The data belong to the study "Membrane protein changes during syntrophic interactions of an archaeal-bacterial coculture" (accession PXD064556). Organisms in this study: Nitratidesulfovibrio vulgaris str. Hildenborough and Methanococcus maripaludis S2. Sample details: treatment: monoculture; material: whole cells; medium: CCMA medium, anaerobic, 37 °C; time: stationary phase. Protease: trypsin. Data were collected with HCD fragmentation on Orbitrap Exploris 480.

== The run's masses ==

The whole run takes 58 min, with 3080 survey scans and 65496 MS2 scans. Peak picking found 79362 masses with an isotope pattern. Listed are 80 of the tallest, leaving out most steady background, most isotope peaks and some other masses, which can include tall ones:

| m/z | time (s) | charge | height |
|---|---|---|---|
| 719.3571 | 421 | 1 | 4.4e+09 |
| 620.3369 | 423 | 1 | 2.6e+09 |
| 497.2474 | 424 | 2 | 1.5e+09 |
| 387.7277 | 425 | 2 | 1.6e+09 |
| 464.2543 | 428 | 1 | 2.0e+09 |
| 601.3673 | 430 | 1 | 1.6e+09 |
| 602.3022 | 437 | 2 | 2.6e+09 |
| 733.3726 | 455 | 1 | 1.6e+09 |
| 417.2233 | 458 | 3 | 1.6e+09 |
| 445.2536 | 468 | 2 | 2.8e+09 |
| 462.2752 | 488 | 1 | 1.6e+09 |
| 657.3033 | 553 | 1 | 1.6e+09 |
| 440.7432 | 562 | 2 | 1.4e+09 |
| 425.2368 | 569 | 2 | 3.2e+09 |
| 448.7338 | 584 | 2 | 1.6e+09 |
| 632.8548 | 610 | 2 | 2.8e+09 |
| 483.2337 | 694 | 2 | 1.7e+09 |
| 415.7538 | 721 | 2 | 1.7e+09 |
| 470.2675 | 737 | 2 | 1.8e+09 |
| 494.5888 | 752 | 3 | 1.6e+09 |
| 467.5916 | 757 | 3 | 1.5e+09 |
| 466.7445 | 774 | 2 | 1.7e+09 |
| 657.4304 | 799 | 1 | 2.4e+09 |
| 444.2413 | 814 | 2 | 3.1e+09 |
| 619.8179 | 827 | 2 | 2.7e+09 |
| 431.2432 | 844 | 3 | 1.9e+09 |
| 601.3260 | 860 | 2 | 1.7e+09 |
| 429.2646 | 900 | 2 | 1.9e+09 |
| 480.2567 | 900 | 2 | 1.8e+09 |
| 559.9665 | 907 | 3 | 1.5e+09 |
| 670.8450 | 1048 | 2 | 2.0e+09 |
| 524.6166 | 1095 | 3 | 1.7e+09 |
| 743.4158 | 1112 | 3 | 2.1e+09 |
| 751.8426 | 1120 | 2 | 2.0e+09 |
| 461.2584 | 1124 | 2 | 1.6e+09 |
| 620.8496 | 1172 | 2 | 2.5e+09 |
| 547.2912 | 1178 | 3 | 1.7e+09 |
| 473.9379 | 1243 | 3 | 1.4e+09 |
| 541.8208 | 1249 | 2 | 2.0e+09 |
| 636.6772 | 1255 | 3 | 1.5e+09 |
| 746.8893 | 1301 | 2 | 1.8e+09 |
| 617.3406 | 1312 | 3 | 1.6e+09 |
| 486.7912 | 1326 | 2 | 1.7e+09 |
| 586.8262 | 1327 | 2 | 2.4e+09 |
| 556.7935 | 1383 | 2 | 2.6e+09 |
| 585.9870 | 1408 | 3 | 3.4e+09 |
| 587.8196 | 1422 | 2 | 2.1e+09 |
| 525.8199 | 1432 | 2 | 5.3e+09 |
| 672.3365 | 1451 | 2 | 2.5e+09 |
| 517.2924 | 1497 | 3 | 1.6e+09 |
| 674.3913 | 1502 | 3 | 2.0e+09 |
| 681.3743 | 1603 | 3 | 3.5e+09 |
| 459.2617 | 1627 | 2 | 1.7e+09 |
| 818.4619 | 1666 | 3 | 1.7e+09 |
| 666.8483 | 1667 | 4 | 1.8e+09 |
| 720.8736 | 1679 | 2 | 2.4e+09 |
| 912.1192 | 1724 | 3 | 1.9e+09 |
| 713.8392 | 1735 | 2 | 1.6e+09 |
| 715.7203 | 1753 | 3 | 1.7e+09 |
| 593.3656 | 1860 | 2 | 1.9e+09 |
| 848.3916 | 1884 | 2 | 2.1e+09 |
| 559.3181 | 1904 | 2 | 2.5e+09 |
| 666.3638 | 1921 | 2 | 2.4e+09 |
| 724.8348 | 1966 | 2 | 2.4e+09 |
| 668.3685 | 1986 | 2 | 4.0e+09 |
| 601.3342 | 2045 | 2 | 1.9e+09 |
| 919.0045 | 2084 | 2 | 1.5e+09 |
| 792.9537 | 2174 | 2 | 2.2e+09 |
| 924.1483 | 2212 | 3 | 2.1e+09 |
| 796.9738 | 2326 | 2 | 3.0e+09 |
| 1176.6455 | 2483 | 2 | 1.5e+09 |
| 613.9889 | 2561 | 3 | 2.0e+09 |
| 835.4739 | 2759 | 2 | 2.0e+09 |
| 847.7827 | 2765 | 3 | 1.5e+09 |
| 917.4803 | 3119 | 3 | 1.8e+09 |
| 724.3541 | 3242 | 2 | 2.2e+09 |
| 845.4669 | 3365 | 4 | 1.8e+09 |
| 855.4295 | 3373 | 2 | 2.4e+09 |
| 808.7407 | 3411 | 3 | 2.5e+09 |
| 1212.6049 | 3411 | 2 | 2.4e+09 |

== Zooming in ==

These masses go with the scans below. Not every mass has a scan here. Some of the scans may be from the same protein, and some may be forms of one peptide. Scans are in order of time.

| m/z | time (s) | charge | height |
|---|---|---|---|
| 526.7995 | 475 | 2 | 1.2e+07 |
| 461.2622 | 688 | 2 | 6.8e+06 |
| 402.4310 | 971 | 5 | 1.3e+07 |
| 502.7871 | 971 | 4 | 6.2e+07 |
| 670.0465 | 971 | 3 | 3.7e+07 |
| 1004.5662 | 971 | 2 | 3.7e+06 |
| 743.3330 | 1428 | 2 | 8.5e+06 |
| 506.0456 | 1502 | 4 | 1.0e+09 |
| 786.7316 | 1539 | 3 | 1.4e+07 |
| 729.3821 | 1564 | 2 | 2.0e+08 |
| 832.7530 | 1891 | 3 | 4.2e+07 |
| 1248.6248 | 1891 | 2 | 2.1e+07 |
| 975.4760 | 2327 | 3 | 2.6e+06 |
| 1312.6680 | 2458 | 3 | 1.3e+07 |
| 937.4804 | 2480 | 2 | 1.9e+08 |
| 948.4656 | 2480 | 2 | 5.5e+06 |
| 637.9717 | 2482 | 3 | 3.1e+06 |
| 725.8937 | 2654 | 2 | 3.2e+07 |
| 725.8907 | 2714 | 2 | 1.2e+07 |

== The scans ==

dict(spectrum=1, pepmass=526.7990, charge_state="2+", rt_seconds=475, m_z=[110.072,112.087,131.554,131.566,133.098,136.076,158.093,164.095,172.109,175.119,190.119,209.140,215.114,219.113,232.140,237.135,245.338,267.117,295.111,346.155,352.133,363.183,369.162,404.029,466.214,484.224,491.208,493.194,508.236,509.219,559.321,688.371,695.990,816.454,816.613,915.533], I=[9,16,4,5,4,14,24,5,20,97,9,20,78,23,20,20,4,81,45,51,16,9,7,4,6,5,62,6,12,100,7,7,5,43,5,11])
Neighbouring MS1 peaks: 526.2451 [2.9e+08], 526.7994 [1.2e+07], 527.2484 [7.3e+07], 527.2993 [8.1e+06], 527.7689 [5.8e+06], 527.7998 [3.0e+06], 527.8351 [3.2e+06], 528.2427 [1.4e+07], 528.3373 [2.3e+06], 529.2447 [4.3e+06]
Peptide call: HVKEGDVLR
Conf.: very likely
From: 3-isopropylmalate dehydratase small subunit (leuD, Q6M0Y2)
Peak labels: y1 175.12, y7 816.45, y1-NH3 158.09, a2 209.14, b2 237.14, Imm-R-NH3 112.09, y8 915.53, Imm-H 110.07, y5 559.32, y6 688.37

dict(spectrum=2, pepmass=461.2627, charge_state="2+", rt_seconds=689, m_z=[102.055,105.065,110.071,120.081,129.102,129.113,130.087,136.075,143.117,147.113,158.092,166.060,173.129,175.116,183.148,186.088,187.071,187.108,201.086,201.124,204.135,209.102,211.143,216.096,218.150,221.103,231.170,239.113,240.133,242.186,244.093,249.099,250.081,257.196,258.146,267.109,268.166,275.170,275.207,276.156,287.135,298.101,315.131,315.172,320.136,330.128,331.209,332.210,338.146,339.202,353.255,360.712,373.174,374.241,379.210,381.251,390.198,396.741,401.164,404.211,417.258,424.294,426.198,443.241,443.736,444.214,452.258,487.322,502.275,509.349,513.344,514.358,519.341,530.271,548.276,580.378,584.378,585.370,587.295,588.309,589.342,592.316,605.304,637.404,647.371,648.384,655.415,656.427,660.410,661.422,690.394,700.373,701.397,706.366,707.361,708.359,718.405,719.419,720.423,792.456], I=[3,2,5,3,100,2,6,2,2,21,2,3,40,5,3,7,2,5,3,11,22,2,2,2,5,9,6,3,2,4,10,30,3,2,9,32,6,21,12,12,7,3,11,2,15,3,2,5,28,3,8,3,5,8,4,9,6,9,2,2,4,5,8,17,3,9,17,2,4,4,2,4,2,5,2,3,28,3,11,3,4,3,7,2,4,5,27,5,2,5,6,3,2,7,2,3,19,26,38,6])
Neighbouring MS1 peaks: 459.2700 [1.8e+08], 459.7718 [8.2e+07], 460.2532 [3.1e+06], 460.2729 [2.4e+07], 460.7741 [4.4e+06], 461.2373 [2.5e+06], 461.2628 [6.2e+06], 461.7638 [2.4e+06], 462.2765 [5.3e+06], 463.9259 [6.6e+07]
Peptide call: EHAPIGLKG
Conf.: near certain
From: 3-isopropylmalate dehydratase small subunit (leuD, Q6M0Y2)
Peak labels: b2 267.11, b2-H2O 249.10, b3 338.15, y6 584.38, y7 655.42, y2 204.14, precursor-H2O++ 452.26, b3-H2O 320.14, b6-H2O 587.30, y8++ 396.74, internal PIGL 381.25, y4 374.24, b6 605.30, internal PIG 268.17, Imm-H 110.07, y2-NH3 187.11, b5-H2O 530.27, internal PIGLK 509.35, b7-H2O 700.37, a2 239.11, internal APIG 339.20, a1 102.06, y5 487.32

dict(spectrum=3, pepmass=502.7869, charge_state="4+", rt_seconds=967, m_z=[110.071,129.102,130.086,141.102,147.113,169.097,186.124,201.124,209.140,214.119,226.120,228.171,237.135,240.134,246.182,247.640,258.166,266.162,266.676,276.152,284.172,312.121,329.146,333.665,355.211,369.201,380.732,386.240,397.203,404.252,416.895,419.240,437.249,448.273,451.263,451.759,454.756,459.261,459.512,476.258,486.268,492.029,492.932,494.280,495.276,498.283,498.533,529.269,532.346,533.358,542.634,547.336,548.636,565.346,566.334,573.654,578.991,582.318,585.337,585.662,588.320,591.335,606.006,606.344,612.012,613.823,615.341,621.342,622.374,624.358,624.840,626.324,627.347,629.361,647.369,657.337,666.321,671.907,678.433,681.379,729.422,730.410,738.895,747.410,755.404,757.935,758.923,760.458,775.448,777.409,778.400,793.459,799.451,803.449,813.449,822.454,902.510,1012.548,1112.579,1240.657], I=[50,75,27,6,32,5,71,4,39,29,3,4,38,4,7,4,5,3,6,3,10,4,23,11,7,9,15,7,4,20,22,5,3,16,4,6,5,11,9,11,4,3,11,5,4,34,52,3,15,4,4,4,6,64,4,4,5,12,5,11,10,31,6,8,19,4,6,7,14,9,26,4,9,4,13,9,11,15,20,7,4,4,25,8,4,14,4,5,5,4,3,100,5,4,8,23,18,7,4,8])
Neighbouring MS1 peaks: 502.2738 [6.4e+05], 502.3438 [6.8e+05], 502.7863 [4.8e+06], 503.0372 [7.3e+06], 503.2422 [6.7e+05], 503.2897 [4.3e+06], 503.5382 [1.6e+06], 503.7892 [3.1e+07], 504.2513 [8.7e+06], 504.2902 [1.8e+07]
Peptide call: HVKEGDVLRVDLDKGTVK
Conf.: near certain
From: 3-isopropylmalate dehydratase small subunit (leuD, Q6M0Y2)
Peak labels: y1-H2O 129.10, internal KG 186.12, precursor-NH3++++ 498.53, Imm-H 110.07, a2 209.14, b2 237.14, precursor-H2O++++ 498.28, y1 147.11, y16+++ 591.34, y1-NH3 130.09, b11++ 624.84, b13++ 738.90, y15++ 822.45, b11+++ 416.90, y4 404.25, y12+++ 448.27, y5 532.35, y7++ 380.73, y12++ 671.91, y14++ 757.94, y11++ 622.37, y6 647.37, b6++ 333.67, b13+++ 492.93, b6 666.32, b4-H2O 476.26, b16+++ 588.32, y17+++ 624.36, y15-H2O++ 813.45, b12++ 681.38, b17+++ 621.34, y2 246.18, y4-H2O 386.24, y5++ 266.68, y15+++ 548.64, y7 760.46, y5-NH3++ 258.17, y2-H2O 228.17, y13++ 729.42, b4++ 247.64, internal TV 201.12, y6-H2O 629.36, b5++ 276.15

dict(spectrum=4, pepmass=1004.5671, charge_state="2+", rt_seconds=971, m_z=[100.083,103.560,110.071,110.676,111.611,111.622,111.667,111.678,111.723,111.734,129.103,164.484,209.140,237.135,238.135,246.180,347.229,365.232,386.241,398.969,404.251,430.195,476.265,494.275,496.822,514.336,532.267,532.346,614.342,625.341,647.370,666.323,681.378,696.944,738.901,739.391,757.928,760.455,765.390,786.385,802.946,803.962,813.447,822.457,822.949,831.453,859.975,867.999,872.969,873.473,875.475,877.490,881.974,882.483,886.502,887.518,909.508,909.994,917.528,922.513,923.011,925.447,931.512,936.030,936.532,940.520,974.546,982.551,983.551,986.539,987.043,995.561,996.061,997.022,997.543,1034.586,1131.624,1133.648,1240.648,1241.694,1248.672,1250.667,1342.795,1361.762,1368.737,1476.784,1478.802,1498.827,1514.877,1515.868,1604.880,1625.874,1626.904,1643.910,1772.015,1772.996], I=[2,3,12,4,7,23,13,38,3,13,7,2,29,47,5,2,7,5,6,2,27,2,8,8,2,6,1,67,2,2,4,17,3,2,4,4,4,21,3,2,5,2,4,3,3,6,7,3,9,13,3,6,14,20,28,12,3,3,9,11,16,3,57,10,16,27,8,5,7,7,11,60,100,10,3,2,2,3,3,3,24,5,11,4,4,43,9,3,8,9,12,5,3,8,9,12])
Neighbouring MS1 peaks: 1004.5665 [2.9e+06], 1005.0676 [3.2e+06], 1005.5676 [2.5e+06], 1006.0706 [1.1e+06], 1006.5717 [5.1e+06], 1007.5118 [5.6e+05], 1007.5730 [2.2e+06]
Same neutral mass as scan 3, at another charge and at about the same time. The peaks in common include that scan's b13++, y2, y4, y5, y6, y7, y14++ and y15++.
Peptide call: HVKEGDVLRVDLDKGTVK
Conf.: near certain
From: 3-isopropylmalate dehydratase small subunit (leuD, Q6M0Y2)
Peak labels: precursor-NH3++ 996.06, y5 532.35, precursor-H2O++ 995.56, b17++ 931.51, b2 237.14, b13 1476.78, a2 209.14, y16++ 886.50, y4 404.25, b11 1248.67, y7 760.46, b16++ M+1 882.48, b6 666.32, y17++ M+1 936.53, b17-NH3++ 923.01, b16++ 881.97, b16-NH3++ 873.47, Imm-H 110.07, b14 1604.88, b17-H2O++ 922.51, y12 1342.80, y17++ 936.03, b16-H2O++ 872.97, y14 M+1 1515.87, y16 1772.02, b4-H2O 476.27, b4 494.28, y9 974.55, y15 1643.91, y14 1514.88, y3 347.23, y1-H2O 129.10, b15++ 831.45, y4-H2O 386.24, y5-H2O 514.34, y16-H2O++ 877.49, b14++ 802.95, b3 365.23, y15-H2O 1625.87, y15-H2O++ 813.45, b13++ 738.90, y14++ 757.93, y6 647.37, b12 1361.76, y8 875.48, b10 1133.65, b15-NH3++ 822.95, b7 765.39, y15++ 822.46, b12++ 681.38, b9 1034.59, y2 246.18, internal KEGD 430.20

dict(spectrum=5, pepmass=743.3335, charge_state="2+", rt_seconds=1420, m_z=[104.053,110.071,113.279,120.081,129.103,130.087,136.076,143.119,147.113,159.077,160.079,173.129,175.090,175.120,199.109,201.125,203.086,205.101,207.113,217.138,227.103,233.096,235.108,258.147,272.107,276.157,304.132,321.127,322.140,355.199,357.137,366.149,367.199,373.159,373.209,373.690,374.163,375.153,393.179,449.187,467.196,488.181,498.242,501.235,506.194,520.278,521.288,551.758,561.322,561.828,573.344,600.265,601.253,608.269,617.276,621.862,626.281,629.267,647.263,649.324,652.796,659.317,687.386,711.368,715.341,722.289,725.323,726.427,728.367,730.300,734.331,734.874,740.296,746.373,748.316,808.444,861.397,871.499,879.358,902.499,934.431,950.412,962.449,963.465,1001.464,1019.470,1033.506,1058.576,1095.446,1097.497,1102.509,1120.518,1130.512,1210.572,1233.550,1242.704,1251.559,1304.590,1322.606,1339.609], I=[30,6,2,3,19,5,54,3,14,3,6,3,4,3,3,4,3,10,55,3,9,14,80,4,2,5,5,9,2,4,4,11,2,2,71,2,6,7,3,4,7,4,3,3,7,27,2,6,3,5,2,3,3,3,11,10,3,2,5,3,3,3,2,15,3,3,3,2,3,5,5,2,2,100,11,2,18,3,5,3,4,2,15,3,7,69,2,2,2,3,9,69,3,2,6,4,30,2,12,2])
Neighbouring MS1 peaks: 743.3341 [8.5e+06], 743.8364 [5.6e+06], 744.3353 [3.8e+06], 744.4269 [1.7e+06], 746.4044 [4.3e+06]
Peptide call: YAMTGTDPEFPEK
Conf.: near certain
From: 3-isopropylmalate dehydratase small subunit (leuD, Q6M0Y2)
Peak labels: y6 746.37, b2 235.11, y3 373.21, y10 1120.52, y9 1019.47, a2 207.11, Imm-Y 136.08, Imm-M 104.05, y11 1251.56, y4 520.28, y1-H2O 129.10, y7 861.40, y8 962.45, internal MT 233.10, y1 147.11, y12 1322.61, b3 366.15, y11-H2O++ 617.28, internal MT-CO 205.10, internal PE 227.10, y10-H2O 1102.51, b4 467.20, internal TGTD 375.15, y9-H2O 1001.46, y11-H2O 1233.55, y10-H2O++ 551.76, y2 276.16, precursor-H2O++ 734.33, y1-NH3 130.09, internal AMT 304.13, y2-H2O 258.15, internal AM-CO 175.09, y3-H2O 355.20, b4-H2O 449.19, y12-H2O++ 652.80, Imm-F 120.08, internal TG 159.08, internal AM 203.09, b7-H2O 722.29, y11++ 626.28, internal PEFPE 600.27, y5 649.32, y6-H2O 728.37, y9-H2O++ 501.24, internal PE-CO 199.11, b7 740.30, y12-H2O 1304.59, b10-H2O 1095.45, y6++ 373.69

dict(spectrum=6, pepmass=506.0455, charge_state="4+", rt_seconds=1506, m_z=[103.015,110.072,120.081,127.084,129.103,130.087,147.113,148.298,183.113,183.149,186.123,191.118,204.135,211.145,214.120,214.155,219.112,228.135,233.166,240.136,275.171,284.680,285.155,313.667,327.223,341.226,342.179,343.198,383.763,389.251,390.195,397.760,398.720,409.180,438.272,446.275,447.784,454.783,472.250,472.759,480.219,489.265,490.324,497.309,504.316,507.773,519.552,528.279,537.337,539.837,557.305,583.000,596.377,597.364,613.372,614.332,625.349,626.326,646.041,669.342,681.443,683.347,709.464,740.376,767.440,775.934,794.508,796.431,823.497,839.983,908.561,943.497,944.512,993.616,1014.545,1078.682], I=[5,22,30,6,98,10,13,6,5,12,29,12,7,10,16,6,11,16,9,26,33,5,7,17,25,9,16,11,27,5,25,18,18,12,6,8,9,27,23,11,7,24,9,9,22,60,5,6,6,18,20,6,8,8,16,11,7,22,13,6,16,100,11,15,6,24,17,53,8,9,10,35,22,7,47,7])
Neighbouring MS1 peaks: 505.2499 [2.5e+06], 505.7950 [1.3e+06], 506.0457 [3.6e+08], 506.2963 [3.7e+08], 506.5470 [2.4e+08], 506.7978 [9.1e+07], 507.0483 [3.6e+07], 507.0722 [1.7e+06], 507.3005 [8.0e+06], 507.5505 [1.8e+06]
Peptide call: unassigned

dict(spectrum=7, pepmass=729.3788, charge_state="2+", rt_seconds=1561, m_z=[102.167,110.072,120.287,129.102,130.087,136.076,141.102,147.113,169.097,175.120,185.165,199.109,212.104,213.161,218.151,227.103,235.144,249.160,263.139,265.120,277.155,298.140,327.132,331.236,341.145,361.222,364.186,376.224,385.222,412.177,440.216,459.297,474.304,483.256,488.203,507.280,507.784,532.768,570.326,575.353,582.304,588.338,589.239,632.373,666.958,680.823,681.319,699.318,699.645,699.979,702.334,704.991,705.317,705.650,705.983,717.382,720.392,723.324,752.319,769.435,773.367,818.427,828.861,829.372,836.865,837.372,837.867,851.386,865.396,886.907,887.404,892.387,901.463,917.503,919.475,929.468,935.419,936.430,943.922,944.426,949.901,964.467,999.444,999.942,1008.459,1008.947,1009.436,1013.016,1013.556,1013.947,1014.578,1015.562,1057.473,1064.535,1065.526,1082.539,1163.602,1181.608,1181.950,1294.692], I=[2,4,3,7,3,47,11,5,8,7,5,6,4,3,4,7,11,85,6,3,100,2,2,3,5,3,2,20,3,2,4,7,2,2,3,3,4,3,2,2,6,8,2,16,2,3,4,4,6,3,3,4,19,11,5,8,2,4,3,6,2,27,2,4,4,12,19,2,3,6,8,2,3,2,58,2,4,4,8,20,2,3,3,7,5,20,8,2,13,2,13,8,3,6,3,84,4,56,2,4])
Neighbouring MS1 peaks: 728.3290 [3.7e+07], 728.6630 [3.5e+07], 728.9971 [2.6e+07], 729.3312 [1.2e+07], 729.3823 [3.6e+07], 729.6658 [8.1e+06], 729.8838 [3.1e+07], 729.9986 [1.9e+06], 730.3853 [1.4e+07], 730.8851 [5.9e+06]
Peptide call: YLVYTTEEQLAK
Conf.: near certain
From: 3-isopropylmalate dehydratase small subunit (leuD, Q6M0Y2)
Peak labels: b2 277.16, a2 249.16, y9 1082.54, y8 919.48, y10 1181.61, Imm-Y 136.08, y7 818.43, b3 376.22, internal VY-CO 235.14, y6 717.38, y5 588.34, y1-H2O 129.10, y4 459.30, internal VY 263.14, y10-H2O++ 582.30, y9-H2O 1064.54, y1 147.11, internal LV-CO 185.17, y2 218.15, y11 1294.69, y10-H2O 1163.60, y9-H2O++ 532.77, internal LV 213.16, internal YT 265.12, y8-H2O 901.46, y3 331.24, internal TEEQ 488.20, y1-NH3 130.09, internal VYT 364.19, y5-H2O 570.33

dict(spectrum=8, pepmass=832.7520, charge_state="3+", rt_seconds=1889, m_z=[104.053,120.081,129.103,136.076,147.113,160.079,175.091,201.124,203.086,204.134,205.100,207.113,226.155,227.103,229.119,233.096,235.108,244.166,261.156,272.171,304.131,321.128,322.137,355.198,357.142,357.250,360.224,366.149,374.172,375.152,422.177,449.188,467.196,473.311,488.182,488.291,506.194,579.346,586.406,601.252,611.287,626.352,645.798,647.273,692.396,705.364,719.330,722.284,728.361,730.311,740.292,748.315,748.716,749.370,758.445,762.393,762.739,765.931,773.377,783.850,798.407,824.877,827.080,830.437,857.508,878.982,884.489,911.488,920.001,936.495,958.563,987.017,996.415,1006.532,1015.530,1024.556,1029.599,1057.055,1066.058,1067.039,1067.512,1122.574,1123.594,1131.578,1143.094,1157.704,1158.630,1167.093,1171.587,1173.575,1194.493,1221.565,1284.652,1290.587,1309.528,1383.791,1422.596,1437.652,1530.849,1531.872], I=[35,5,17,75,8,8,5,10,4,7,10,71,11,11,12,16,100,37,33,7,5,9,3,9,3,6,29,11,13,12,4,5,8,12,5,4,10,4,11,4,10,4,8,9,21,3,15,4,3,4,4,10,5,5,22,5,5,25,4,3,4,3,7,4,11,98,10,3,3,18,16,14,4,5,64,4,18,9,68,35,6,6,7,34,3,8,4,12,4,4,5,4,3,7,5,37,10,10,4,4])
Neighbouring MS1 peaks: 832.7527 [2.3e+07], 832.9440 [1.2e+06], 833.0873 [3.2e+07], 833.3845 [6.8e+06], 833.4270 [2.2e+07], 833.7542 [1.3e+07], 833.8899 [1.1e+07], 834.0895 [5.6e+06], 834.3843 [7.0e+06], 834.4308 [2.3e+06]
Against scan 5, this peptide measures about 1010.58 Da heavier. Recurring here: scan 5's b2, b3, b4, b7 and y1. Shifted by that mass, divided by the ion's charge: that scan's y3 to 1383.79 (y14 here), y4 to 1530.85 (y15 here), y6++ to 878.98 (y17++ here), y11++ to 1131.58 (y22++ here).
Peptide call: YAMTGTDPEFPEKATVGDIIVGGK
Conf.: near certain
From: 3-isopropylmalate dehydratase small subunit (leuD, Q6M0Y2)
Peak labels: b2 235.11, y17++ 878.98, Imm-Y 136.08, a2 207.11, y21++ 1066.06, y20++ 1015.53, y14 1383.79, Imm-M 104.05, y22++ 1131.58, y3 261.16, y4 360.22, y15++ 765.93, y8 758.45, y14++ 692.40, y11 1029.60, y18++ 936.50, y1-H2O 129.10, internal MT 233.10, y10 958.56, y19++ 987.02, internal PEF 374.17, internal TGTD 375.15, y23++ 1167.09, y5 473.31, internal DI 229.12, b3 366.15, y9 857.51, internal PE 227.10, internal TV 201.12, internal MT-CO 205.10, internal PEK 355.20, y21-H2O++ 1057.06, b4 467.20, y12 1157.70, y1 147.11, y2 204.13, precursor-NH3+++ 827.08, y22-H2O++ 1122.57, y20-H2O++ 1006.53, Imm-F 120.08, internal AMT 304.13, b4-H2O 449.19, internal AM-CO 175.09, y15 1530.85, b7-H2O 722.28, y12++ 579.35, b7 740.29, internal AM 203.09, internal PEKATV 626.35, internal PEFPEK 728.36

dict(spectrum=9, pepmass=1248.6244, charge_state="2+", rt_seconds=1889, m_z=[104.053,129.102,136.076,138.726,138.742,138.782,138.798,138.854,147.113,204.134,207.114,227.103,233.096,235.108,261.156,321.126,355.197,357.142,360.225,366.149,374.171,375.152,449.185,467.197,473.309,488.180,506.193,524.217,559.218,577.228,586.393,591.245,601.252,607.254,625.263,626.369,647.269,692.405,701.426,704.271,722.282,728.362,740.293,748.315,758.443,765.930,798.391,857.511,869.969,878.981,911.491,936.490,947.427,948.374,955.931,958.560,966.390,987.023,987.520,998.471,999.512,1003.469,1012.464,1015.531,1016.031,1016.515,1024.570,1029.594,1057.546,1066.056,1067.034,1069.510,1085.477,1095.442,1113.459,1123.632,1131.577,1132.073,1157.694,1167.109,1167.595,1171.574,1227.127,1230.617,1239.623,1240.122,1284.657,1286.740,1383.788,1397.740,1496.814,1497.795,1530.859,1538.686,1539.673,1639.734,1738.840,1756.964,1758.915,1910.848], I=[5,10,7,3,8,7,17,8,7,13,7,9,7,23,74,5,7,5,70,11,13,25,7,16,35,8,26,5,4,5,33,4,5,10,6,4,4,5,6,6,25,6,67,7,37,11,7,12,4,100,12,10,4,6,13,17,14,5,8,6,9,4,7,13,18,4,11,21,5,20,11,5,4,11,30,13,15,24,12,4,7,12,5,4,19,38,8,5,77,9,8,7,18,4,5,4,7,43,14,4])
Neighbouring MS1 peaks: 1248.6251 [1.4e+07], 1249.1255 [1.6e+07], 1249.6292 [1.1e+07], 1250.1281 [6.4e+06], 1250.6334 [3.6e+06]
The same neutral mass as scan 8, in a different charge state and at about the same time. Recurring here: that scan's y15, y15++, y17++, y18++, y19++, y20++, y21++ and y22++.
Peptide call: YAMTGTDPEFPEKATVGDIIVGGK
Conf.: near certain
From: 3-isopropylmalate dehydratase small subunit (leuD, Q6M0Y2)
Peak labels: y17++ 878.98, y14 1383.79, y3 261.16, y4 360.23, b7 740.29, y17 1756.96, precursor-NH3++ 1240.12, y8 758.44, y5 473.31, y6 586.39, b10 1113.46, internal TGTD 375.15, b7-H2O 722.28, y22++ M+1 1132.07, b2 235.11, y11 1029.59, y21++ 1066.06, precursor-H2O++ 1239.62, y15 1530.86, y20++ M+1 1016.03, y10 958.56, b4 467.20, y22++ 1131.58, b9 966.39, y2 204.13, b18++ 955.93, y20++ 1015.53, internal PEF 374.17, y12 1157.69, y9 857.51, b3 366.15, b10-H2O 1095.44, y15++ 765.93, y18++ 936.49, b6-H2O 607.25, y1-H2O 129.10, internal PE 227.10, y19++ M+1 987.52, internal MT 233.10, internal PEK 355.20, a2 207.11, Imm-Y 136.08, b19++ 1012.46, b4-H2O 449.19, y1 147.11, b6 625.26, internal PEFPEK 728.36, y7 701.43, b9-H2O 948.37, b5 524.22, y19++ 987.02, Imm-M 104.05, y14++ 692.41, y13 1286.74, y21-NH3++ 1057.55, b14 1538.69, y17-H2O++ 869.97, b18 1910.85, b18-NH3++ 947.43, b19-H2O++ 1003.47, b15 1639.73

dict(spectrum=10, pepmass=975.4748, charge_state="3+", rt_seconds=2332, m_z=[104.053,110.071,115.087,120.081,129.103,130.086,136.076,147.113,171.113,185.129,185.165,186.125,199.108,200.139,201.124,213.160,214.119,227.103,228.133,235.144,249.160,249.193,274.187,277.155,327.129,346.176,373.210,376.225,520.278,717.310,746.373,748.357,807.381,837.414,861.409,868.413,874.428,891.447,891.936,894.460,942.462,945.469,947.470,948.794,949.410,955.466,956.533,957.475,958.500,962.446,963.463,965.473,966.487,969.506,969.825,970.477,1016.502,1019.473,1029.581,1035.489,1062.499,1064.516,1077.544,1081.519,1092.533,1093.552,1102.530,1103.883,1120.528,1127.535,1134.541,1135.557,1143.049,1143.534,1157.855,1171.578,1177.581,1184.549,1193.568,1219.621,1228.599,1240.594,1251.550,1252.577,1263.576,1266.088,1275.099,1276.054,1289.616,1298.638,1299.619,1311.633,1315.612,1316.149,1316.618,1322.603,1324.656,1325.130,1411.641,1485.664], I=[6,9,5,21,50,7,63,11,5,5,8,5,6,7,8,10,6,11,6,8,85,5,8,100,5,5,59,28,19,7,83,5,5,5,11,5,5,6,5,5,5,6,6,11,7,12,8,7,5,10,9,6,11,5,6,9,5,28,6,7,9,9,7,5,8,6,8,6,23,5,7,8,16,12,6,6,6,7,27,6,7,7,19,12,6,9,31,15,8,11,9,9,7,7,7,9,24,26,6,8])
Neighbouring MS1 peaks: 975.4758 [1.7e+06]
Relative to scan 5, the neutral mass is about 1438.75 Da heavier. The peaks in common include scan 5's y4, y6, y7, y8, y9, y10, y11 and y12.
Peptide call: YLVYTTEEQLAKYAMTGTDPEFPEK
Conf.: near certain
From: 3-isopropylmalate dehydratase small subunit (leuD, Q6M0Y2)
Peak labels: b2 277.16, a2 249.16, y6 746.37, Imm-Y 136.08, y3 373.21, y1-H2O 129.10, y22++ 1275.10, y9 1019.47, b3 376.23, y21++ 1193.57, b23++ 1325.13, y10 1120.53, Imm-F 120.08, y11 1251.55, y4 520.28, y20++ 1143.05, y1 147.11, internal PE 227.10, y7 861.41, internal LV 213.16, y8 962.45, y22-H2O++ 1266.09, y12 1322.60, y17++ 963.46, b11 1311.63, y13 1485.66, internal LV-CO 185.17, y19++ 1092.53, internal AK 200.14, b10 1240.59, y20-NH3++ 1134.54, y21-H2O++ 1184.55, b23-NH3++ 1316.62, y1-NH3 130.09, y23-H2O++ 1315.61, internal PE-CO 199.11, Imm-M 104.05, b19-NH3++ 1081.52, y14++ 807.38, b14++ 837.41, b9 1127.54, internal LA 185.13

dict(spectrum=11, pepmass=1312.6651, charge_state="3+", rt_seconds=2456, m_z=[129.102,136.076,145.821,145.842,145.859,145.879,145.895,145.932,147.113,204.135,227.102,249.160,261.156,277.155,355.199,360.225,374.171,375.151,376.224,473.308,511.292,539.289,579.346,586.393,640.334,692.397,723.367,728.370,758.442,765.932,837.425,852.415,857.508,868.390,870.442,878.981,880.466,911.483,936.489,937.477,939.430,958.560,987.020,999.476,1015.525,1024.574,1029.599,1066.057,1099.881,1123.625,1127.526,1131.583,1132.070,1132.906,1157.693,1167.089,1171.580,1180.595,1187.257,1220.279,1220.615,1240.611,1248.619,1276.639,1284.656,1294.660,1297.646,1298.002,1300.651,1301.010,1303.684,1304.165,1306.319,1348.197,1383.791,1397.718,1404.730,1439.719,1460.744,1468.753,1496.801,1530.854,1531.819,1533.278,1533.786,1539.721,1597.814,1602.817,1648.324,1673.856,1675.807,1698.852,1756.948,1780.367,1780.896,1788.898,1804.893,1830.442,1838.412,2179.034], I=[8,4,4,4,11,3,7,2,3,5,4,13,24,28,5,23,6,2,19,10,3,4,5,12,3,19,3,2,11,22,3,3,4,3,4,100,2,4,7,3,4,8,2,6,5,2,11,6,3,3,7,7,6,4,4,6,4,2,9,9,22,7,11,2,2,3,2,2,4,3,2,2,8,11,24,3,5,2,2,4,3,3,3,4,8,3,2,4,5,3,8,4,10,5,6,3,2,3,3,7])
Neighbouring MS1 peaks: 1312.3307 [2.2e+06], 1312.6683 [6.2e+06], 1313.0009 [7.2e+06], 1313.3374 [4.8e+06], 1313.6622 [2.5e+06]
Peptide call: YLVYTTEEQLAKYAMTGTDPEFPEKATVGDIIVGGK picked at isotope +1
Conf.: near certain
From: 3-isopropylmalate dehydratase small subunit (leuD, Q6M0Y2)
Peak labels: y17++ 878.98, b2 277.16, y14 1383.79, y3 261.16, y4 360.23, y15++ 765.93, y34+++ M+1 1220.62, b3 376.22, y14++ 692.40, a2 249.16, y6 586.39, y24++ 1248.62, y11 1029.60, y8 758.44, y26++ 1348.20, y17 1756.95, y5 473.31, y33+++ 1187.26, y34+++ 1220.28, y10 958.56, precursor-H2O+++ 1306.32, y29++ M+1 1533.79, y1-H2O 129.10, b9 1127.53, b19 2179.03, b10 1240.61, y18++ 936.49, y22++ 1131.58, y23++ 1167.09, y21++ 1066.06, b8 999.48, internal PEF 374.17, y20++ 1015.53, y2 204.14, y31++ 1648.32, y27++ 1404.73, y12++ 579.35, internal PEK 355.20, y33++ 1780.37, Imm-Y 136.08, y32++ 1698.85, b4 539.29, internal PE 227.10, y9 857.51, y28++ 1468.75, b13 1602.82, y29++ 1533.28, y12 1157.69, a4 511.29, b14 1673.86, b14++ 837.43, b6-H2O 723.37, b5 640.33, y15 1530.85, y1 147.11, b27++ 1539.72, b7-H2O 852.42, y30++ 1597.81, internal TGTD 375.15, y19++ 987.02, b15 1804.89, y25-NH3++ 1304.17

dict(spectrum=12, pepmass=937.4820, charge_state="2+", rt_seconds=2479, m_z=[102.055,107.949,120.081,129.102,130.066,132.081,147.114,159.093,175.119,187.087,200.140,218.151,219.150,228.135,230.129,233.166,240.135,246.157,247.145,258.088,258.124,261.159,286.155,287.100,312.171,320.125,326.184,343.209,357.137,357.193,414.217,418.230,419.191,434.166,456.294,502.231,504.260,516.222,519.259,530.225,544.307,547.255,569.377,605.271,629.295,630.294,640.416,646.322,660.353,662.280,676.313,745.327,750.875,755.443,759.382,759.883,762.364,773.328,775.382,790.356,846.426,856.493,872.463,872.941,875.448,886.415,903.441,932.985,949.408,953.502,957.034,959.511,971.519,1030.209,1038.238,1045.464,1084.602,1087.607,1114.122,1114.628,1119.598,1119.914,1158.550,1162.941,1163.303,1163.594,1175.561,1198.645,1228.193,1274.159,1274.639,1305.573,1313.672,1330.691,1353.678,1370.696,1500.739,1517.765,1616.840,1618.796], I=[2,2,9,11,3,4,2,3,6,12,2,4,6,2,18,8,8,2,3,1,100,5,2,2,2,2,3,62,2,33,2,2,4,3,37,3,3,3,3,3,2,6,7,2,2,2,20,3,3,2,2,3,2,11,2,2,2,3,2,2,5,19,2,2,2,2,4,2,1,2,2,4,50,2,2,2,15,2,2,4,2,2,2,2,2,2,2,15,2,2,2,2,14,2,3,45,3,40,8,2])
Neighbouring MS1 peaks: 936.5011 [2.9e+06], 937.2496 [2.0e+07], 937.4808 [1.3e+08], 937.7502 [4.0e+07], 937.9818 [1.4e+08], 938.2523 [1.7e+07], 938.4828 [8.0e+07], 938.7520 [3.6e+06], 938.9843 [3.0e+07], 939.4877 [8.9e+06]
Peptide call: AWVFGDNIDTDAILPAR
Conf.: near certain
From: 3-isopropylmalate dehydratase small subunit (leuD, Q6M0Y2)
Peak labels: b2 258.12, y3 343.21, y9 971.52, y13 1370.70, y14 1517.77, y4 456.29, b3 357.19, y6 640.42, y8 856.49, a2 230.13, y11 1198.65, y10 1084.60, y12 1313.67, y7 755.44, Imm-F 120.08, y15 1616.84, y5 569.38, y1 175.12, internal VF-CO 219.15, b8 903.44, internal VFGD 419.19, y3-NH3 326.18, internal FGDN 434.17, y13-NH3 1353.68, Imm-W 159.09, b7-NH3 773.33, b4 504.26, internal VF 247.15, y14-NH3 1500.74, b7 790.36, y9-H2O 953.50, y14++ M+1 759.88, b6 676.31, y2 246.16, b8-NH3 886.42, internal FGD 320.13, internal NI 228.14, internal NI-CO 200.14, y14-NH3++ 750.88, y14++ 759.38, internal GDN 287.10, internal WV 286.16, a7 762.36, a8 875.45, b12 1305.57
Likely also present: FLMDESKDVNINIGEKVSVLNAEIKLADIEAEAK, charge 4, m/z 937.25; its peaks: y1 147.11, y2 218.15, b2 261.16, y4 418.23, y6 660.35, y7 775.38, y8 846.43, y9 959.51, y10 1087.61

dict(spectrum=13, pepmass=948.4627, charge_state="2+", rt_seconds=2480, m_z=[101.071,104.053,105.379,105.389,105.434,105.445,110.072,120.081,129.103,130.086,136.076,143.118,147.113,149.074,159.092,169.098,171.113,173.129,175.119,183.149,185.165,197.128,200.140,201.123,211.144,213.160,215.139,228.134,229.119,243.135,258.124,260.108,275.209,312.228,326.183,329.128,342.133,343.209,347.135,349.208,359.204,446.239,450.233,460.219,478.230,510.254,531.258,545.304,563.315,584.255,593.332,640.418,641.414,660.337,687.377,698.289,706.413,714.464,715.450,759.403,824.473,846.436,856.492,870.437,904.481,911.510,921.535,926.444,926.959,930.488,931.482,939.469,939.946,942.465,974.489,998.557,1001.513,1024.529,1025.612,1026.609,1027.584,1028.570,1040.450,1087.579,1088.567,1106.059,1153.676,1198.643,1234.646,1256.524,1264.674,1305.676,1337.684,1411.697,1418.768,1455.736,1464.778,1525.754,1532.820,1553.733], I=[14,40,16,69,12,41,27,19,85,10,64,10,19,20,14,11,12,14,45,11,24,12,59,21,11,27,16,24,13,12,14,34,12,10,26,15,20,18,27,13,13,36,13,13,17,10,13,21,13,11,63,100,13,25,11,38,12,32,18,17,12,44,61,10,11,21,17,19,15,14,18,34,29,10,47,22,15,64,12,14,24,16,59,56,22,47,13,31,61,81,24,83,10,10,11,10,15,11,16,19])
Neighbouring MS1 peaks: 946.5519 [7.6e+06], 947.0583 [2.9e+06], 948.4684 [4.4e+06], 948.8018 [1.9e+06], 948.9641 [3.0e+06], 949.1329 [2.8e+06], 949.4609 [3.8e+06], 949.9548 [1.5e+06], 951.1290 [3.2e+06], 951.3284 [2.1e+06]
Peptide call: not identified

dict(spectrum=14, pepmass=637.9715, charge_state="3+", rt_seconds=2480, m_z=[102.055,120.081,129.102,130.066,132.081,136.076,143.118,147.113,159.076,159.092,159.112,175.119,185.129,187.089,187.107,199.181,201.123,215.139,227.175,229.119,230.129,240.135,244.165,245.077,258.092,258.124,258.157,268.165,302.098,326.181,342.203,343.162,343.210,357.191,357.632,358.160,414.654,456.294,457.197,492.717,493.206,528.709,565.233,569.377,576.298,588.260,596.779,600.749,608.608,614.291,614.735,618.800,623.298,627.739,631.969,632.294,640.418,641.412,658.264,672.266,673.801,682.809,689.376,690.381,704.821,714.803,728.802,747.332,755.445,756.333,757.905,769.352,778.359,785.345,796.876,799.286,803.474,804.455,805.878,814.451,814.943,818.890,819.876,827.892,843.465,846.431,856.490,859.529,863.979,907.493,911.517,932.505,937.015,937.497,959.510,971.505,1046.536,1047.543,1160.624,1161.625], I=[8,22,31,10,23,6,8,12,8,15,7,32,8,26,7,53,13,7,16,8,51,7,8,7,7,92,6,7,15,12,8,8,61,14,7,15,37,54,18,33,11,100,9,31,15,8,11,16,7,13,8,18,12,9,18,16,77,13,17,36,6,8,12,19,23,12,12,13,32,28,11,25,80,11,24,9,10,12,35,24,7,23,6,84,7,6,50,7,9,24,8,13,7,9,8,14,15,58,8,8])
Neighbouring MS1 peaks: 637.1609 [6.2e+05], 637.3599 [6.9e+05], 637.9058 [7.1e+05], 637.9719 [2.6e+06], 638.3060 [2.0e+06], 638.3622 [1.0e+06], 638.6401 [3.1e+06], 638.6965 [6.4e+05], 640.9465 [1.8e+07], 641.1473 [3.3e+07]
Against scan 12, this peptide measures about 37.94 Da heavier. Recurring here: that scan's b3, y1, y3, y4, y5, y6, y7 and y8. Shifted by that mass, divided by the ion's charge: scan 12's y14++ to 778.36.
Peptide call: AWVFGDNIDTDAILPAR plus a calcium ion in place of two protons (+37.947 Da), site not determined
Conf.: very likely
From: 3-isopropylmalate dehydratase small subunit (leuD, Q6M0Y2)
Peak labels: b2 258.12, y15++ 827.89, y14++ 778.36, y6 640.42, y3 343.21, y4 456.29, internal IL-CO 199.18, a2 230.13, y8 856.49, y7 755.45, y1 175.12, y5 569.38, y14-H2O++ 769.35, y15-H2O++ 818.89, y13++ 704.82, Imm-F 120.08, precursor-H2O+++ 631.97, precursor-NH3+++ 632.29, internal IL 227.18, Imm-W 159.09, b3 357.19, internal ID-CO 201.12, y16+++ 614.29, y3-NH3 326.18, internal ID 229.12, internal AI 185.13, internal NID 343.16

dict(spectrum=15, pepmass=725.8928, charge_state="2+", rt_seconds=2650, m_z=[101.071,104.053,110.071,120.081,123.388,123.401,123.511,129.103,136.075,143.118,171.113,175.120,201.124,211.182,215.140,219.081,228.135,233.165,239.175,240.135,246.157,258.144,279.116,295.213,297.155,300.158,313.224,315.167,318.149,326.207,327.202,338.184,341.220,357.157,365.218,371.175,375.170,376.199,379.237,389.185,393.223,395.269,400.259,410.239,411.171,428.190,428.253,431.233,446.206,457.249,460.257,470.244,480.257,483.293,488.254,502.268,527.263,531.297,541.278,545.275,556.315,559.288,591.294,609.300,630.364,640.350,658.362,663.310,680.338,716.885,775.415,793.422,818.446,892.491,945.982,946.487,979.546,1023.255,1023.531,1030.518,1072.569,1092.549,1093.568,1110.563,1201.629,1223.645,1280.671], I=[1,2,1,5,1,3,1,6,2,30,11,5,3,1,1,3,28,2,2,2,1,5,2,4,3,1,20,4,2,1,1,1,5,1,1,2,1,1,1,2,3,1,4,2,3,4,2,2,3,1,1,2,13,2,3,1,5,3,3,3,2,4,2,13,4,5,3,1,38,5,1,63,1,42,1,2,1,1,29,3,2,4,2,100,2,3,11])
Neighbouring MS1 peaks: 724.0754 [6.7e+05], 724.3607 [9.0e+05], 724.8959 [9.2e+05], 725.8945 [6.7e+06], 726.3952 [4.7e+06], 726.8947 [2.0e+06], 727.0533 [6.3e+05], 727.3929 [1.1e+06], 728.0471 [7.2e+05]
Peptide call: GLGISMVIAESFAR
Conf.: near certain
From: 3-isopropylmalate dehydratase small subunit (leuD, Q6M0Y2)
Peak labels: y10 1110.56, y7 793.42, y8 892.49, y6 680.34, a2 143.12, y9 1023.53, b3 228.14, a4 313.22, y5 609.30, y4 480.26, b2 171.11, y12 1280.67, b4 341.22, Imm-F 120.08, precursor-H2O++ 716.89, y1 175.12, b7-H2O 640.35, internal GIS 258.14, a5 400.26, y10-H2O 1092.55, a7 630.36, b6 559.29, internal IS 201.12, y3 393.22, y11 1223.65, internal SM 219.08, a6 531.30, b6-H2O 541.28, b7 658.36, Imm-M 104.05, internal GIS-H2O 240.14, internal SMV 318.15, internal GISM 389.19, b5-H2O 410.24, b5 428.25, internal ISMV 431.23, y5-H2O 591.29, y2 246.16, y6-NH3 663.31, y7-H2O 775.42, y3-NH3 376.20

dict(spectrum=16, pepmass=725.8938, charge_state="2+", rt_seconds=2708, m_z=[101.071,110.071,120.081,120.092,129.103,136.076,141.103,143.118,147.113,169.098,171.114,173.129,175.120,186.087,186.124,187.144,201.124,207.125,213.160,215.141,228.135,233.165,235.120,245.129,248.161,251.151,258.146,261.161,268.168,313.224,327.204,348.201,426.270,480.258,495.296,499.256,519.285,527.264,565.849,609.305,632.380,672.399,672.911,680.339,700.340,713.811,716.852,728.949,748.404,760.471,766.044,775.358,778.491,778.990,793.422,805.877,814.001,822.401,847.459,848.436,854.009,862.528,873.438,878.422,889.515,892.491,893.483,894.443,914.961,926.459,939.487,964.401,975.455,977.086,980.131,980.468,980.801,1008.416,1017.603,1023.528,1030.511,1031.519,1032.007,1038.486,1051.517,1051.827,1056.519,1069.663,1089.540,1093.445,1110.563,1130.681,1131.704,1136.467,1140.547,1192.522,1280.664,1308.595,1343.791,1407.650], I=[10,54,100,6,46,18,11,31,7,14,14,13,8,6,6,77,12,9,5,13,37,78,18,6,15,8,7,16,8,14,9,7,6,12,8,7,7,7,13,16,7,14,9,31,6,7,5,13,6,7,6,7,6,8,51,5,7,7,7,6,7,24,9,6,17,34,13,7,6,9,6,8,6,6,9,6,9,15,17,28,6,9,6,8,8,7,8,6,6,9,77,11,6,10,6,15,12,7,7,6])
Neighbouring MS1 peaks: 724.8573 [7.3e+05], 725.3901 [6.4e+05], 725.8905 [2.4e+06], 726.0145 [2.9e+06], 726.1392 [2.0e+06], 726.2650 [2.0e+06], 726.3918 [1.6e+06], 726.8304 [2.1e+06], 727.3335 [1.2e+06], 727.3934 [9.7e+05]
The same precursor as scan 15. Shared peaks include that scan's y4, y5, y6, y7, y8, y9, y10 and y12.
Peptide call: GLGISMVIAESFAR
Conf.: near certain
From: 3-isopropylmalate dehydratase small subunit (leuD, Q6M0Y2)
Peak labels: Imm-F 120.08, y10 1110.56, y7 793.42, b3 228.14, y8 892.49, y6 680.34, a2 143.12, y9 1023.53, y5 609.31, b2 171.11, y4 480.26, y12 1280.66, y1 175.12, internal GIS 258.15

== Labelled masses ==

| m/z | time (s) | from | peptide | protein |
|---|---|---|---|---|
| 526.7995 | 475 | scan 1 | HVKEGDVLR | leuD |
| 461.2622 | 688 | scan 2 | EHAPIGLKG | leuD |
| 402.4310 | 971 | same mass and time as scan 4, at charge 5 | HVKEGDVLRVDLDKGTVK | leuD |
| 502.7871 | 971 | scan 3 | HVKEGDVLRVDLDKGTVK | leuD |
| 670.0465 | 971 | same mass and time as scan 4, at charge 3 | HVKEGDVLRVDLDKGTVK | leuD |
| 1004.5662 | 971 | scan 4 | HVKEGDVLRVDLDKGTVK | leuD |
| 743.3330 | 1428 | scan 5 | YAMTGTDPEFPEK | leuD |
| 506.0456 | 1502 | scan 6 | no label | - |
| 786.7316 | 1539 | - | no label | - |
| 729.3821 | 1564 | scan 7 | YLVYTTEEQLAK | leuD |
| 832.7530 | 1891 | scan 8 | YAMTGTDPEFPEKATVGDIIVGGK | leuD |
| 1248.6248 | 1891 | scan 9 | YAMTGTDPEFPEKATVGDIIVGGK | leuD |
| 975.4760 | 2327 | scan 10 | YLVYTTEEQLAKYAMTGTDPEFPEK | leuD |
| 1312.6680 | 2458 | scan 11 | YLVYTTEEQLAKYAMTGTDPEFPEKATVGDIIVGGK picked at isotope +1 | leuD |
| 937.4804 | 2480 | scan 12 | AWVFGDNIDTDAILPAR | leuD |
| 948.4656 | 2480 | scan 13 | no label | - |
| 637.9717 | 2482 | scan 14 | AWVFGDNIDTDAILPAR, carrying a calcium ion in place of two protons (+37.947 Da) at an undetermined site | leuD |
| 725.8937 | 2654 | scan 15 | GLGISMVIAESFAR | leuD |
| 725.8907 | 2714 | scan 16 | GLGISMVIAESFAR | leuD |

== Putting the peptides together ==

- Scans 1, 2, 3, 4, 5, 7, 8, 9, 10, 11, 12, 14, 15 and 16: 10 peptides of 3-isopropylmalate dehydratase small subunit (leuD, Q6M0Y2). These scans cover residues 9-61, 70-91 and 113-130 of its 167 residues.